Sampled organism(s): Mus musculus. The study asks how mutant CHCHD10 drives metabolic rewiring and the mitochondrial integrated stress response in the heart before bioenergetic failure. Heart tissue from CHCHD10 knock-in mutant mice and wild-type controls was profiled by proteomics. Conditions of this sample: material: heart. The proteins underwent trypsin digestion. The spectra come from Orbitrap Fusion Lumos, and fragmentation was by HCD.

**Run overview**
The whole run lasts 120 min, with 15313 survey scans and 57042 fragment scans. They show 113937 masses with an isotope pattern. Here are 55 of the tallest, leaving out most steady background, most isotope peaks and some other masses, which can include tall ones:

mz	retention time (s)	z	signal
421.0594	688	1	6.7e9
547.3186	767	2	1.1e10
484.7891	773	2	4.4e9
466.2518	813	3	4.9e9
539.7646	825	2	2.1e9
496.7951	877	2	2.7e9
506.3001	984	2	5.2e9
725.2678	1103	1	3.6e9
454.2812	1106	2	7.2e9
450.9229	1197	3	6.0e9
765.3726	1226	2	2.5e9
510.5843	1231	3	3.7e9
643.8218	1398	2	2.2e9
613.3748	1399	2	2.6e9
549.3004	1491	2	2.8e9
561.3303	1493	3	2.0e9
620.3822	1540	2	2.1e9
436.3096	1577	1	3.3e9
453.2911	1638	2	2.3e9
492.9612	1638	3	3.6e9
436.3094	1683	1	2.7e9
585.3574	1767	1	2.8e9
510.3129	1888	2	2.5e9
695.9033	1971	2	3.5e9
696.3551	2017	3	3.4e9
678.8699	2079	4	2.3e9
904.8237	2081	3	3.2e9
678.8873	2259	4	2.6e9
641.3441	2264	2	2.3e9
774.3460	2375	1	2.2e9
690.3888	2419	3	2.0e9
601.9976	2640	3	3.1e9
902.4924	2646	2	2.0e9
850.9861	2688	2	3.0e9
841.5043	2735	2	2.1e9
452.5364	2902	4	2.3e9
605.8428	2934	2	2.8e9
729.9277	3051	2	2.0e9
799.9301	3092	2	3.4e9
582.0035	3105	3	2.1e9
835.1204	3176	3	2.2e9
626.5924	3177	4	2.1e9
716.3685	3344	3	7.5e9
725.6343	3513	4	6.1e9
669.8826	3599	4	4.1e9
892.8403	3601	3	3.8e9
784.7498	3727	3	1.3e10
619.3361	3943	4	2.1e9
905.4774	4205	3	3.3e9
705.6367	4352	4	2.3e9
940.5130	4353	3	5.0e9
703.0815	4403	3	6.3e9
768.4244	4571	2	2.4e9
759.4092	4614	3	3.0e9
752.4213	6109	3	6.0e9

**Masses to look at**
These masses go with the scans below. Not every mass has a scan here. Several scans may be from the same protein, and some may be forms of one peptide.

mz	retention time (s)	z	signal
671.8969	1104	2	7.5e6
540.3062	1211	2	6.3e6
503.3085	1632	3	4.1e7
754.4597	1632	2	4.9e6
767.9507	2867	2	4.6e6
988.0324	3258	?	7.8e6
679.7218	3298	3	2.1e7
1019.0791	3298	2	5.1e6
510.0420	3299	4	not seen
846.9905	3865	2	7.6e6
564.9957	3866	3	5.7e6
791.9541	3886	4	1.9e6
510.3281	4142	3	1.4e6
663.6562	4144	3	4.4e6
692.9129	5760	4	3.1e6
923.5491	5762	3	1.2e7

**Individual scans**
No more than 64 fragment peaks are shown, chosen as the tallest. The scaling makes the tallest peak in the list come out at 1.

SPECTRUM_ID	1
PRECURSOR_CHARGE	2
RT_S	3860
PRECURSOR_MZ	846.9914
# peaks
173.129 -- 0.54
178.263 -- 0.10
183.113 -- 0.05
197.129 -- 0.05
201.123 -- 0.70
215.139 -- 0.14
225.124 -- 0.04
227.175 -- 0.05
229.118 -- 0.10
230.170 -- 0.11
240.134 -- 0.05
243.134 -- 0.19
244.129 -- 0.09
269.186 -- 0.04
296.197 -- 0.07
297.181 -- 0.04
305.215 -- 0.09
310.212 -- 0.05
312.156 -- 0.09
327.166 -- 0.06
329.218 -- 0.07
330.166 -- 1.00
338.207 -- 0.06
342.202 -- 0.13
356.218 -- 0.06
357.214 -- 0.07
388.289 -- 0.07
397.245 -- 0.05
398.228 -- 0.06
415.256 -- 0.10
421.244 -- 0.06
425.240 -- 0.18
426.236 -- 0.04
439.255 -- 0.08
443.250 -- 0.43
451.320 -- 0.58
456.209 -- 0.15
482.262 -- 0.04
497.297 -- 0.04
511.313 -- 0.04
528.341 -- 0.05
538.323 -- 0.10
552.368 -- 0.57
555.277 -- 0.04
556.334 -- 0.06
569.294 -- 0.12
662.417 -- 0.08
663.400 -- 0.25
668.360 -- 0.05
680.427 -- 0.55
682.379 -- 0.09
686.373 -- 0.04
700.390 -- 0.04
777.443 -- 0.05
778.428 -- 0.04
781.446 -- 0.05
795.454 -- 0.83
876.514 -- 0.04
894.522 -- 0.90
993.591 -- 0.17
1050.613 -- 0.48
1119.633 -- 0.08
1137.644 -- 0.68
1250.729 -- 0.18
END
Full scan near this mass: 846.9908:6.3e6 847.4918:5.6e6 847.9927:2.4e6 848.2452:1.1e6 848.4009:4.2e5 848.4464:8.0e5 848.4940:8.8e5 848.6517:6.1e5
Candidates, best first:
  TVELLSGVVDQTK(tmtpro): 0.99
Protein: Electrogenic aspartate/glutamate antiporter SLC25A13, mitochondrial (Slc25a13, Q9QXX4)
What each peak is: y1+ 451.320; y2+ 552.368; y3+ 680.427; y4+ 795.454; y5+ 894.522; y6+ 993.591; y6++ 497.297; y7+ 1050.613; y8+ 1137.644; y9+ 1250.729; b2+ 201.123; b3+ 330.166; b4+ 443.250; b5+ 556.334; b7+ 700.390; y3-H2O+ 662.417; y3-NH3+ 663.400; y4-H2O+ 777.443; y4-NH3+ 778.428; y5-H2O+ 876.514; y8-H2O+ 1119.633; b2-H2O+ 183.113; b3-H2O+ 312.156; b4-H2O+ 425.240; b5-H2O+ 538.323; b7-H2O+ 682.379; b8-H2O+ 781.446; a2+ 173.129; a4+ 415.256; a5+ 528.341; EL-CO internal 215.139; EL-H2O internal 225.124; LL internal 227.175; VE internal 229.118; EL internal 243.134; SGV internal 244.129; ELL-H2O internal 338.207; VEL internal 342.202; ELL internal 356.218; LSGV internal 357.214; cleaved tag 305.215

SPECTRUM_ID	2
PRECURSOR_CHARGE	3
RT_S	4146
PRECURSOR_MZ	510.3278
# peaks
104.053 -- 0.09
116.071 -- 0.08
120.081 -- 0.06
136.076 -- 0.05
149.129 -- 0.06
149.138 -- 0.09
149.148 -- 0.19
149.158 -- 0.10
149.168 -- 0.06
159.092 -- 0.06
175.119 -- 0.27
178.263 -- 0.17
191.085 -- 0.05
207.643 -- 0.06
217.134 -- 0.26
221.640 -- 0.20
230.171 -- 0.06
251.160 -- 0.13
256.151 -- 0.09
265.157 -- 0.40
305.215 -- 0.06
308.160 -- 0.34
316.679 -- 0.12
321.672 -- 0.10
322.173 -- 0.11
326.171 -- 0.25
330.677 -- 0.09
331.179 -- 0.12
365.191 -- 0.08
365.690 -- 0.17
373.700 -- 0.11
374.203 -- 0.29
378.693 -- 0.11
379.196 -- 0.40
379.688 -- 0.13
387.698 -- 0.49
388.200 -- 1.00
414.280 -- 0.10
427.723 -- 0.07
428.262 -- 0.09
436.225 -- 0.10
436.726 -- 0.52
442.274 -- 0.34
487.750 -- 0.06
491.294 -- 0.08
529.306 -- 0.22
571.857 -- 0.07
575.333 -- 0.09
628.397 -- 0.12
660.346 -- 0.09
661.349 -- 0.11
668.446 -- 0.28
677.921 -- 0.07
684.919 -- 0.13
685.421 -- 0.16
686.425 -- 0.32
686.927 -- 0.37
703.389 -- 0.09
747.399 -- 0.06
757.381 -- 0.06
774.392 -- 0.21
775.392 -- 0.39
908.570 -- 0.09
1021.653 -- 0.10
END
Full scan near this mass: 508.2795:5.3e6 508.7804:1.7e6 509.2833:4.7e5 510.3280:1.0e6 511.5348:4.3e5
Candidates, best first:
  (tmtpro)-WLTRPALLVR: 0.90
Protein: L-fucose kinase (Fcsk, Q7TMC8)
What each peak is: y1+ 175.119; y6+ 668.446; b1+ 491.294; b7++ 571.857; b8++ 628.397; y8-NH3+ 908.570; y9-NH3+ 1021.653; imm W 159.092; cleaved tag 305.215

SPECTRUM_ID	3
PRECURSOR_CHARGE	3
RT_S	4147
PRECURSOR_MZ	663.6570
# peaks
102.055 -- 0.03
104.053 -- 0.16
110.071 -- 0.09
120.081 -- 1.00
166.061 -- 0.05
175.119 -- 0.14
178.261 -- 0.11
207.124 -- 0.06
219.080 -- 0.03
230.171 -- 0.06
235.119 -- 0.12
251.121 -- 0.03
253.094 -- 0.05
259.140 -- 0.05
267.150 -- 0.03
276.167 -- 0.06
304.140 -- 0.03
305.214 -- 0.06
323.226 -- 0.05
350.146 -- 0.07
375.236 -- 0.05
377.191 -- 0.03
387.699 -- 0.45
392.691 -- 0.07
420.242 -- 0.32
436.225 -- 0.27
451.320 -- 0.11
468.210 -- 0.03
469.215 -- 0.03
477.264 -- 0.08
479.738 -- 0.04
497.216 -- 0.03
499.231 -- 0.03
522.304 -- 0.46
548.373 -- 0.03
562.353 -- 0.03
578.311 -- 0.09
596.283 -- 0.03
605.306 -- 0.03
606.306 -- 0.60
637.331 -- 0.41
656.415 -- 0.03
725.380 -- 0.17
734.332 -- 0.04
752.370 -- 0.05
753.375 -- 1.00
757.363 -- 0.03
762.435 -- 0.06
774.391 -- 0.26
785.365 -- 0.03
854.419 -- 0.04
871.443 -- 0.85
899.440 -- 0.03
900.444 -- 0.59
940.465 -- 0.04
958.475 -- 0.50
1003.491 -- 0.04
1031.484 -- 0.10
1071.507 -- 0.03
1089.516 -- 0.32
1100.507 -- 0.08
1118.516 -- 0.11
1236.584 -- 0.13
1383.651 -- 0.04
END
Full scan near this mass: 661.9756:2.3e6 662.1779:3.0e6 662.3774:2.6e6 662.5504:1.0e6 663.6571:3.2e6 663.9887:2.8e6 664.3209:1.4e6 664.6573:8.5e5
Candidates, best first:
  (tmtpro)-N(deam)GEFFMSPHDFVTR: 0.99
Protein: Electrogenic aspartate/glutamate antiporter SLC25A13, mitochondrial (Slc25a13, Q9QXX4)
What each peak is: y1+ 175.119; y2+ 276.167; y3+ 375.236; y4+ 522.304; y5+ 637.331; y6+ 774.391; y6++ 387.699; y7+ 871.443; y7++ 436.225; y8+ 958.475; y8++ 479.738; y9+ 1089.516; y10+ 1236.584; y11+ 1383.651; y13++ 785.365; b1+ 420.242; b2+ 477.264; b3+ 606.306; b4+ 753.375; b5+ 900.444; b6+ 1031.484; b7+ 1118.516; b10++ 734.332; y2-NH3+ 259.140; y6-NH3+ 757.363; y7-NH3+ 854.419; y8-H2O+ 940.465; y9-H2O+ 1071.507; b7-H2O+ 1100.507; a3+ 578.311; a4+ 725.380; a6+ 1003.491; PH-CO internal 207.124; MS internal 219.080; PH internal 235.119; HD internal 253.094; PHD internal 350.146; PHDF internal 497.216; HDFV internal 499.231; PHDFV internal 596.283; imm E 102.055; imm M 104.053; imm H 110.071; imm F 120.081; cleaved tag 305.214

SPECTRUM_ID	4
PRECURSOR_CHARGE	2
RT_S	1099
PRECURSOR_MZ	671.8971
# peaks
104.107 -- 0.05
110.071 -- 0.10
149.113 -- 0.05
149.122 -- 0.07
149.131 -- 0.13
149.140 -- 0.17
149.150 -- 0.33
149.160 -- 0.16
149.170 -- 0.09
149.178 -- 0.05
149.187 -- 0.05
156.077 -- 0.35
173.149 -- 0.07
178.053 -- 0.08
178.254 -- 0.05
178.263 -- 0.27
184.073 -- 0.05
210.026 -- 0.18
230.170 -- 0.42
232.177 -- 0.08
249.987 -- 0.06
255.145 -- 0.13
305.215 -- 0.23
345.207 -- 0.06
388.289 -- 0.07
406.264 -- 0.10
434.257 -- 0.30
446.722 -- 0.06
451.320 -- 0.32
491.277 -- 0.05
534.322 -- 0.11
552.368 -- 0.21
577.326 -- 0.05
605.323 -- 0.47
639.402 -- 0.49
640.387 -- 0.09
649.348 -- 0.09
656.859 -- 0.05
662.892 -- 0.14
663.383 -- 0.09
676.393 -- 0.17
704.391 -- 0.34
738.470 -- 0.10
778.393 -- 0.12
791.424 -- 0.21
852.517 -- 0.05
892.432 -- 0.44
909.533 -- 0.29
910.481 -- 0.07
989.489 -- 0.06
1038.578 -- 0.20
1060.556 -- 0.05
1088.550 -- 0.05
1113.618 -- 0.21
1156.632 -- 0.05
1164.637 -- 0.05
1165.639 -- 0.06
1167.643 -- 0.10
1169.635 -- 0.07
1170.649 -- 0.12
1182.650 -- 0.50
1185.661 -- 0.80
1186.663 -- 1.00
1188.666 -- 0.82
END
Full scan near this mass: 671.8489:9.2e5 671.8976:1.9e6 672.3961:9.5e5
Candidates, best first:
  (tmtpro)-EGNVSTK(tmtpro): 0.99
Protein: Raftlin (Rftn1, Q6A0D4)
What each peak is: y1+ 451.320; y2+ 552.368; y3+ 639.402; y4+ 738.470; y5+ 852.517; y6+ 909.533; b1+ 434.257; b2+ 491.277; b3+ 605.323; b4+ 704.391; b5+ 791.424; a1+ 406.264; a3+ 577.326; a4+ 676.393; parent-H2O++ 662.892; parent-NH3++ 663.383; cleaved tag 305.215

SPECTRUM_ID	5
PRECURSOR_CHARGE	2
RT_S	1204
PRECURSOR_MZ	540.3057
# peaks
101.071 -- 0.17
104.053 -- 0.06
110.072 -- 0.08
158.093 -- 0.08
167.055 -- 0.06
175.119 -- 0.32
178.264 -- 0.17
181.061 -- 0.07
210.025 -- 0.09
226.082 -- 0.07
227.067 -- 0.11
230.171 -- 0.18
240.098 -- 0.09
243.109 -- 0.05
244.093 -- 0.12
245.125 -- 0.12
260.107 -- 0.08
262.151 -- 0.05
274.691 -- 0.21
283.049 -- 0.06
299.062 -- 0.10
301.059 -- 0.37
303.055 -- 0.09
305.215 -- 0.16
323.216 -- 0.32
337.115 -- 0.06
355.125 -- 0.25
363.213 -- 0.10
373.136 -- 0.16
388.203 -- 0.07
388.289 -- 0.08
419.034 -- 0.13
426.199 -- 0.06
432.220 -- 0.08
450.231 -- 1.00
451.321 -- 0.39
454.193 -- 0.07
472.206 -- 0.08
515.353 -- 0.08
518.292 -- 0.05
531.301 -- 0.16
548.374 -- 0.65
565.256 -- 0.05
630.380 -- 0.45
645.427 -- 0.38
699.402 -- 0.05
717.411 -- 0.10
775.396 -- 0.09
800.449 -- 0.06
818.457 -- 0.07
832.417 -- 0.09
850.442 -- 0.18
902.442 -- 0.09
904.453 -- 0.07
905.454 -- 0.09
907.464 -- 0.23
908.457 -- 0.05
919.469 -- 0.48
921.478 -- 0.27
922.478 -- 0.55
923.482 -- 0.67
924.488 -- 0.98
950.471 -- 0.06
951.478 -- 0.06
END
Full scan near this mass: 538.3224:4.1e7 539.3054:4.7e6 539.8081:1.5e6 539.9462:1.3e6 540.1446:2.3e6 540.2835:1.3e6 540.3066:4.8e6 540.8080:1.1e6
Candidates, best first:
  (tmtpro)-EPVTSSR: 0.30
  something else: 0.70
Protein: Uncharacterized protein (Q8CCI1), if the peptide is right
What each peak is: y1+ 175.119; y2+ 262.151; y4+ 450.231; b3+ 630.380; b5+ 818.457; y1-NH3+ 158.093; y2-NH3+ 245.125; y4-H2O+ 432.220; b5-H2O+ 800.449; cleaved tag 305.215

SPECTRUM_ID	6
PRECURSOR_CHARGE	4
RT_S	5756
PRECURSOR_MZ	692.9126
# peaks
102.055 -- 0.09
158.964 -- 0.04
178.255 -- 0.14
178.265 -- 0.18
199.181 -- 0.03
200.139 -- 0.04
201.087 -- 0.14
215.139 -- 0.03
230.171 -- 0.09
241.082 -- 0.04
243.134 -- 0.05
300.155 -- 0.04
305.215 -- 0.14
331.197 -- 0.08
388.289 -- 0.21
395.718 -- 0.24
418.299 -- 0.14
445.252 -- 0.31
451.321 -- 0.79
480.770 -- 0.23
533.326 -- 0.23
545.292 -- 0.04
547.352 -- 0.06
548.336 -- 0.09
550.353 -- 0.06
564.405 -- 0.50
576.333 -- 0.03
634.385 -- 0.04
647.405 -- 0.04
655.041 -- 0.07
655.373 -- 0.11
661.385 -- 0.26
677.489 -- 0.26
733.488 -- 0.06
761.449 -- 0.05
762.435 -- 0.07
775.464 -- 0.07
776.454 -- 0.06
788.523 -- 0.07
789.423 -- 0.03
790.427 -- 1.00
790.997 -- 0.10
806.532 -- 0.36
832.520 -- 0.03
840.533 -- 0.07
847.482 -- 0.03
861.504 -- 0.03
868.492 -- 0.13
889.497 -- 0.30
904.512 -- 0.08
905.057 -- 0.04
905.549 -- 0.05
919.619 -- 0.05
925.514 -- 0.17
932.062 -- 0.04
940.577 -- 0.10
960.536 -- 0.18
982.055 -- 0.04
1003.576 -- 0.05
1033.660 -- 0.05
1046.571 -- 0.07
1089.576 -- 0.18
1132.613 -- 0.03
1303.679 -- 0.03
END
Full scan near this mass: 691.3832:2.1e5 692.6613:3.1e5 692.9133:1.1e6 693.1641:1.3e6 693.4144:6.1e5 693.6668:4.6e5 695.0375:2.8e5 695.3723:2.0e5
Candidates, best first:
  (tmtpro)-LDQEVAEVDK(tmtpro)NIELLK(tmtpro): 0.99
Protein: Tumor susceptibility gene 101 protein (Tsg101, Q61187)
What each peak is: y1+ 451.321; y2+ 564.405; y3+ 677.489; y4+ 806.532; y5+ 919.619; y6+ 1033.660; y7++ 733.488; y8++ 790.997; y9++ 840.533; y10++ 905.057; y11++ 940.577; b1+ 418.299; b2+ 533.326; b3+ 661.385; b4+ 790.427; b5+ 889.497; b6+ 960.536; b7+ 1089.576; b9+ 1303.679; b10++ 868.492; b11++ 925.514; b12++ 982.055; b13++ 1046.571; y4-H2O+ 788.523; y11-NH3++ 932.062; a4+ 762.435; a5+ 861.504; AE internal 201.087; IE-CO internal 215.139; IE internal 243.134; EVA internal 300.155; K(tmtpro)N internal 547.352; DK(tmtpro) internal 548.336; VDK(tmtpro) internal 647.405; VDK(tmtpro)N internal 761.449; DK(tmtpro)NI internal 775.464; EVDK(tmtpro) internal 776.454; imm E 102.055; cleaved tag 305.215

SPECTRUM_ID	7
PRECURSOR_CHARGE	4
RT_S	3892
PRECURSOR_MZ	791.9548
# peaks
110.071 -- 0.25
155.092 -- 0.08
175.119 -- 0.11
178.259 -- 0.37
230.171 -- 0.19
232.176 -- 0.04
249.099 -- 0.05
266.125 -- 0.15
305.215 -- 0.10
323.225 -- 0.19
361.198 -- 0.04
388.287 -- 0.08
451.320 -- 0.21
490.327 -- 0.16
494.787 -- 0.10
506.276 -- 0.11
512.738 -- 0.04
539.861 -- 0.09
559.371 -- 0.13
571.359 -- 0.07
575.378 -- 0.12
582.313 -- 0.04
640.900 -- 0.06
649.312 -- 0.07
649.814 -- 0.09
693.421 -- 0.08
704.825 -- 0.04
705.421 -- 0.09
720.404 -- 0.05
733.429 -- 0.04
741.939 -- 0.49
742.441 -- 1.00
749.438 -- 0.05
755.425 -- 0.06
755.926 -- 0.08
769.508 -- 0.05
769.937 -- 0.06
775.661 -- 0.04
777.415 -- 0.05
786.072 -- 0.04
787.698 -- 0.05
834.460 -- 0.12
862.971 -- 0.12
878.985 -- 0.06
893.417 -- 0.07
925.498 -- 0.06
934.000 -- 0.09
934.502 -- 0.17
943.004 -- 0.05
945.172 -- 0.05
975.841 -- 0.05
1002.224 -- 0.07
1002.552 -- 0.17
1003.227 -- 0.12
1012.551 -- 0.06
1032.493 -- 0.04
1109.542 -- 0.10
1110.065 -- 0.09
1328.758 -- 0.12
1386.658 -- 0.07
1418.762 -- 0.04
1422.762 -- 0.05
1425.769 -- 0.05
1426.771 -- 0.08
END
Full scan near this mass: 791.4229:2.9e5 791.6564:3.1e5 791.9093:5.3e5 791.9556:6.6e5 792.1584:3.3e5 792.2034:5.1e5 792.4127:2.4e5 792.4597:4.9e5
Candidates, best first:
  (tmtpro)-K(tmtpro)LEVAMEEEGLADEEK(tmtpro)K(tmtpro): 0.99
Protein: Serine/threonine-protein kinase 38-like (Stk38l, Q7TSE6)
What each peak is: y1+ 451.320; y4++ 571.359; y8++ 749.438; y11++ 943.004; b3++ 490.327; b4++ 539.861; b5++ 575.378; b6++ 640.900; b7++ 705.421; b8++ 769.937; b9++ 834.460; b10++ 862.971; b13++ 1012.551; y11-H2O++ 934.000; y11-NH3++ 934.502; parent-NH3++++ 787.698; cleaved tag 305.215

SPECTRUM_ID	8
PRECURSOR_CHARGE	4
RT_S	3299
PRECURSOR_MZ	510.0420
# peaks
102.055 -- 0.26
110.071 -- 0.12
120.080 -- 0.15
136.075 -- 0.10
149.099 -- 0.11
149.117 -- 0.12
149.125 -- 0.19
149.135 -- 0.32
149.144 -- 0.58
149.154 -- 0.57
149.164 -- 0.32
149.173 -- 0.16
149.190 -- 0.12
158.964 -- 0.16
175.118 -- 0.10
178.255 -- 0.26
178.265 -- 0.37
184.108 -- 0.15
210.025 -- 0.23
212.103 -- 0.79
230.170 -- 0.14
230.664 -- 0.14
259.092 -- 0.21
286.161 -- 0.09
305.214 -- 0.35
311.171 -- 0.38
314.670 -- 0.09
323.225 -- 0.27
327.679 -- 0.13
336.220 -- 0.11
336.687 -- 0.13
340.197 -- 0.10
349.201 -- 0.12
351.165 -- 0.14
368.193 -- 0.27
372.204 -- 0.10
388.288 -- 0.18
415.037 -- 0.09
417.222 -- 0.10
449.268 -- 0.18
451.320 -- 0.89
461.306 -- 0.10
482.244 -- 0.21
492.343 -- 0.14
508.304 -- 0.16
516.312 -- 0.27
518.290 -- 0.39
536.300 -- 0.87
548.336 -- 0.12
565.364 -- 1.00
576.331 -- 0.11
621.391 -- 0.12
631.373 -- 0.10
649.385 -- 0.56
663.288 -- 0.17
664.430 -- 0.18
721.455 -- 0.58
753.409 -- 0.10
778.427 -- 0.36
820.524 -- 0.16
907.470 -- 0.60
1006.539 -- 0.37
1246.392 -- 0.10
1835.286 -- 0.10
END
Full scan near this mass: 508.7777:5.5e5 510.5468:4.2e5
Candidates, best first:
  (tmtpro)-SGSLEEVPNVGVNK(tmtpro): 0.99
Protein: Biliverdin reductase A (Blvra, Q9CY64)
What each peak is: y1+ 451.320; y2+ 565.364; y3+ 664.430; y4+ 721.455; y5+ 820.524; y7++ 516.312; b2+ 449.268; b3+ 536.300; b4+ 649.385; b5+ 778.427; b6+ 907.470; b7+ 1006.539; y2-NH3+ 548.336; b3-H2O+ 518.290; b4-H2O+ 631.373; a3+ 508.304; a4+ 621.391; PN-CO internal 184.108; PN internal 212.103; EE internal 259.092; VPN internal 311.171; PNVG internal 368.193; imm E 102.055; cleaved tag 305.214

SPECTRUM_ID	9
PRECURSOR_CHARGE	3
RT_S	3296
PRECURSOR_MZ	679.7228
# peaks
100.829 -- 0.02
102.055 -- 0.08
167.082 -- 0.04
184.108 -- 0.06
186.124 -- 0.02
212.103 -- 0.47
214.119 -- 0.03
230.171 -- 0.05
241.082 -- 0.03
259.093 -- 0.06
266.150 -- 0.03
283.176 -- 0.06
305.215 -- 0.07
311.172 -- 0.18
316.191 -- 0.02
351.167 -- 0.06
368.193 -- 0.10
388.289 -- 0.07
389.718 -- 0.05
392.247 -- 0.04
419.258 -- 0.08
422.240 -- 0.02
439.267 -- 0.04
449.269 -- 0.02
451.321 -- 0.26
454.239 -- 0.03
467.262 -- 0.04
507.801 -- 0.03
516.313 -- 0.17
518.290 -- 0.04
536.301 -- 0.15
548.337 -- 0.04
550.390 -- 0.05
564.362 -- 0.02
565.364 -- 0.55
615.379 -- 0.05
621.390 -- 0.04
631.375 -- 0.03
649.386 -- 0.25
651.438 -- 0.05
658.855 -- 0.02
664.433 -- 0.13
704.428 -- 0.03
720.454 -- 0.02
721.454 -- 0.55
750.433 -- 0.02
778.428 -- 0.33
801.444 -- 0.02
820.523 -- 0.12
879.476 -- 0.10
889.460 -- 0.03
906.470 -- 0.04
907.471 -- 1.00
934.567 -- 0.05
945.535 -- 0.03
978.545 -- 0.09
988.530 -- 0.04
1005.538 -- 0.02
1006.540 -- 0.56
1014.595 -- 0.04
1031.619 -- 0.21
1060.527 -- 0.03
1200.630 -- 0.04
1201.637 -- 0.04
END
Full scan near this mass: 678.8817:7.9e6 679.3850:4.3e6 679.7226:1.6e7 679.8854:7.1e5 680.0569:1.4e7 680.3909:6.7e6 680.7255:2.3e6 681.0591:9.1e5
The same neutral mass as scan 8, at another charge and at about the same time. Recurring here: scan 8's b6+, b7+, y1+, y2+, y3+, y4+, y5+ and y7++.
Candidates, best first:
  (tmtpro)-SGSLEEVPNVGVNK(tmtpro): 0.99
Protein: Biliverdin reductase A (Blvra, Q9CY64)
What each peak is: y1+ 451.321; y2+ 565.364; y3+ 664.433; y4+ 721.454; y5+ 820.523; y6+ 934.567; y7+ 1031.619; y7++ 516.313; b1+ 392.247; b2+ 449.269; b3+ 536.301; b4+ 649.386; b5+ 778.428; b6+ 907.471; b7+ 1006.540; y2-NH3+ 548.337; y4-NH3+ 704.428; y7-NH3+ 1014.595; y7-NH3++ 507.801; b3-H2O+ 518.290; b4-H2O+ 631.375; b6-H2O+ 889.460; b7-H2O+ 988.530; a4+ 621.390; a5+ 750.433; a6+ 879.476; a7+ 978.545; PN-CO internal 184.108; NV-CO internal 186.124; PN internal 212.103; NV internal 214.119; EE-H2O internal 241.082; EE internal 259.093; VPN internal 311.172; PNVG internal 368.193; PNVGV internal 467.262; imm E 102.055; cleaved tag 305.215

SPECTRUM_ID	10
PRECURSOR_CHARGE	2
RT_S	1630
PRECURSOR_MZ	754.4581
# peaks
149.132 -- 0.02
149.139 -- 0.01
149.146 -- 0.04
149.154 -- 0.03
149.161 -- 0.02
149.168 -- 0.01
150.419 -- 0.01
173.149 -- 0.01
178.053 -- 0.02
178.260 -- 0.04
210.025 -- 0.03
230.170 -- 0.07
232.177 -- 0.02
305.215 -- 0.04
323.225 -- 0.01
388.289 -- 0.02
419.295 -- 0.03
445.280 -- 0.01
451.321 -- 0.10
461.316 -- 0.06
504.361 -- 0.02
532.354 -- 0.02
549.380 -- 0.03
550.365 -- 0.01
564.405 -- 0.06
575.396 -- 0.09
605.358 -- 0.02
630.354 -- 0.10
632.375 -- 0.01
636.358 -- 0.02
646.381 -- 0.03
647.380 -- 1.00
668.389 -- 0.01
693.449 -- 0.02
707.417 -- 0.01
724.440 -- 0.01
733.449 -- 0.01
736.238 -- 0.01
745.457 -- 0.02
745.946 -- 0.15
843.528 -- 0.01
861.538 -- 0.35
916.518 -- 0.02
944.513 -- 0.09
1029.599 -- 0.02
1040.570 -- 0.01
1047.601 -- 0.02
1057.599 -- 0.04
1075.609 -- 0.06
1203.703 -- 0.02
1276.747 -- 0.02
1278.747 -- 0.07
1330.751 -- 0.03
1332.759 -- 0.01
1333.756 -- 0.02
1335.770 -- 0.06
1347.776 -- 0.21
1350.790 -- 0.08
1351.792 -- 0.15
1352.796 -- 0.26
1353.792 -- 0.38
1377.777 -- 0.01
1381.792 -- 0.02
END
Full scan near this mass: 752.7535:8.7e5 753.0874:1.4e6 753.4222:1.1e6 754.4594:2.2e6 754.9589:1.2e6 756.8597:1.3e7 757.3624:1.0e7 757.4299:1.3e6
Candidates, best first:
  (tmtpro)-RADPAELK(tmtpro): 0.99
Protein: Electrogenic aspartate/glutamate antiporter SLC25A13, mitochondrial (Slc25a13, Q9QXX4)
What each peak is: y1+ 451.321; y2+ 564.405; y3+ 693.449; y5+ 861.538; y7+ 1047.601; b1+ 461.316; b2+ 532.354; b3+ 647.380; b6+ 944.513; b7+ 1057.599; y5-H2O+ 843.528; y7-H2O+ 1029.599; b3-NH3+ 630.354; b7-NH3+ 1040.570; a2+ 504.361; a6+ 916.518; parent-H2O++ 745.457; parent-NH3++ 745.946; cleaved tag 305.215

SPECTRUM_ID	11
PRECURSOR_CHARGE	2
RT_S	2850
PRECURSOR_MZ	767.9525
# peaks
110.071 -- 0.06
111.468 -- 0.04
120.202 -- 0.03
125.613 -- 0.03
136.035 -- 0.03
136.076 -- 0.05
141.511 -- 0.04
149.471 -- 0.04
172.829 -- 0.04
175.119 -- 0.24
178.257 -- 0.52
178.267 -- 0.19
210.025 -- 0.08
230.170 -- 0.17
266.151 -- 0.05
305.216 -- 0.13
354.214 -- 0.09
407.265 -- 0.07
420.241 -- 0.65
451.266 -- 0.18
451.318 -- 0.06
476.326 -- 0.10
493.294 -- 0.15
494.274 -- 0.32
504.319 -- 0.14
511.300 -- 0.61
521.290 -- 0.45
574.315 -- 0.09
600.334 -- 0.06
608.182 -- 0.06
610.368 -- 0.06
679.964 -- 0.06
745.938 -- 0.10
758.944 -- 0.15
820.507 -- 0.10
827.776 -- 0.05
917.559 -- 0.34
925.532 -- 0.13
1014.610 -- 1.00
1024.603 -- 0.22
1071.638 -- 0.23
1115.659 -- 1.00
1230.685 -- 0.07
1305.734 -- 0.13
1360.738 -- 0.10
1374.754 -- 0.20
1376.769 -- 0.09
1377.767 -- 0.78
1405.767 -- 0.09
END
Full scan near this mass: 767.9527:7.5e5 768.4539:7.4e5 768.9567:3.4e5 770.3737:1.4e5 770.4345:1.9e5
Candidates, best first:
  (tmtpro)-DTPPPLVPPAAR: 0.99
Protein: Methylosome protein WDR77 (Wdr77, Q99J09)
What each peak is: y1+ 175.119; y5+ 511.300; y6+ 610.368; y8+ 820.507; y9+ 917.559; y10+ 1014.610; y11+ 1115.659; b1+ 420.241; b2+ 521.290; b6+ 925.532; b7+ 1024.603; y5-NH3+ 494.274; b3-H2O+ 600.334; a2+ 493.294; parent-H2O++ 758.944; PPA internal 266.151; PPLV internal 407.265; PPPLV internal 504.319; cleaved tag 305.216

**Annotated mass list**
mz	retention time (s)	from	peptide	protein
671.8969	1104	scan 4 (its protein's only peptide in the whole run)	(tmtpro)-EGNVSTK(tmtpro)	Rftn1 (rests on one peptide)
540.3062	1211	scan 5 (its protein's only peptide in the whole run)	(tmtpro)-EPVTSSR (only a guess)	Uncharacterized protein (Q8CCI1), if the peptide is right (rests on one peptide)
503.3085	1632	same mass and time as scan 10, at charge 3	(tmtpro)-RADPAELK(tmtpro)	Slc25a13
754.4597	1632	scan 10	(tmtpro)-RADPAELK(tmtpro)	Slc25a13
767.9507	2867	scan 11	(tmtpro)-DTPPPLVPPAAR	Wdr77
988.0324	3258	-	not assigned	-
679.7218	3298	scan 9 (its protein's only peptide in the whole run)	(tmtpro)-SGSLEEVPNVGVNK(tmtpro)	Blvra (rests on one peptide)
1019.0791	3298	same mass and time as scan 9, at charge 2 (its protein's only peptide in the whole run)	(tmtpro)-SGSLEEVPNVGVNK(tmtpro)	Blvra (rests on one peptide)
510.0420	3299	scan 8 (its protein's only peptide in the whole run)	(tmtpro)-SGSLEEVPNVGVNK(tmtpro)	Blvra (rests on one peptide)
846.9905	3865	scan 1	TVELLSGVVDQTK(tmtpro)	Slc25a13
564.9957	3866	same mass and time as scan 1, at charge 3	TVELLSGVVDQTK(tmtpro)	Slc25a13
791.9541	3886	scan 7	(tmtpro)-K(tmtpro)LEVAMEEEGLADEEK(tmtpro)K(tmtpro)	Stk38l
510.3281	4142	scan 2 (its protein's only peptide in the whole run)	(tmtpro)-WLTRPALLVR	Fcsk (rests on one peptide)
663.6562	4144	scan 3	(tmtpro)-N(deam)GEFFMSPHDFVTR	Slc25a13
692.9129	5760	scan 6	(tmtpro)-LDQEVAEVDK(tmtpro)NIELLK(tmtpro)	Tsg101
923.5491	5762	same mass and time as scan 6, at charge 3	(tmtpro)-LDQEVAEVDK(tmtpro)NIELLK(tmtpro)	Tsg101

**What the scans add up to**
- Scans 1, 3 and 10: 3 peptides of Electrogenic aspartate/glutamate antiporter SLC25A13, mitochondrial (Slc25a13, Q9QXX4). These scans cover residues 11-18, 30-43 and 57-69 of its 676 residues.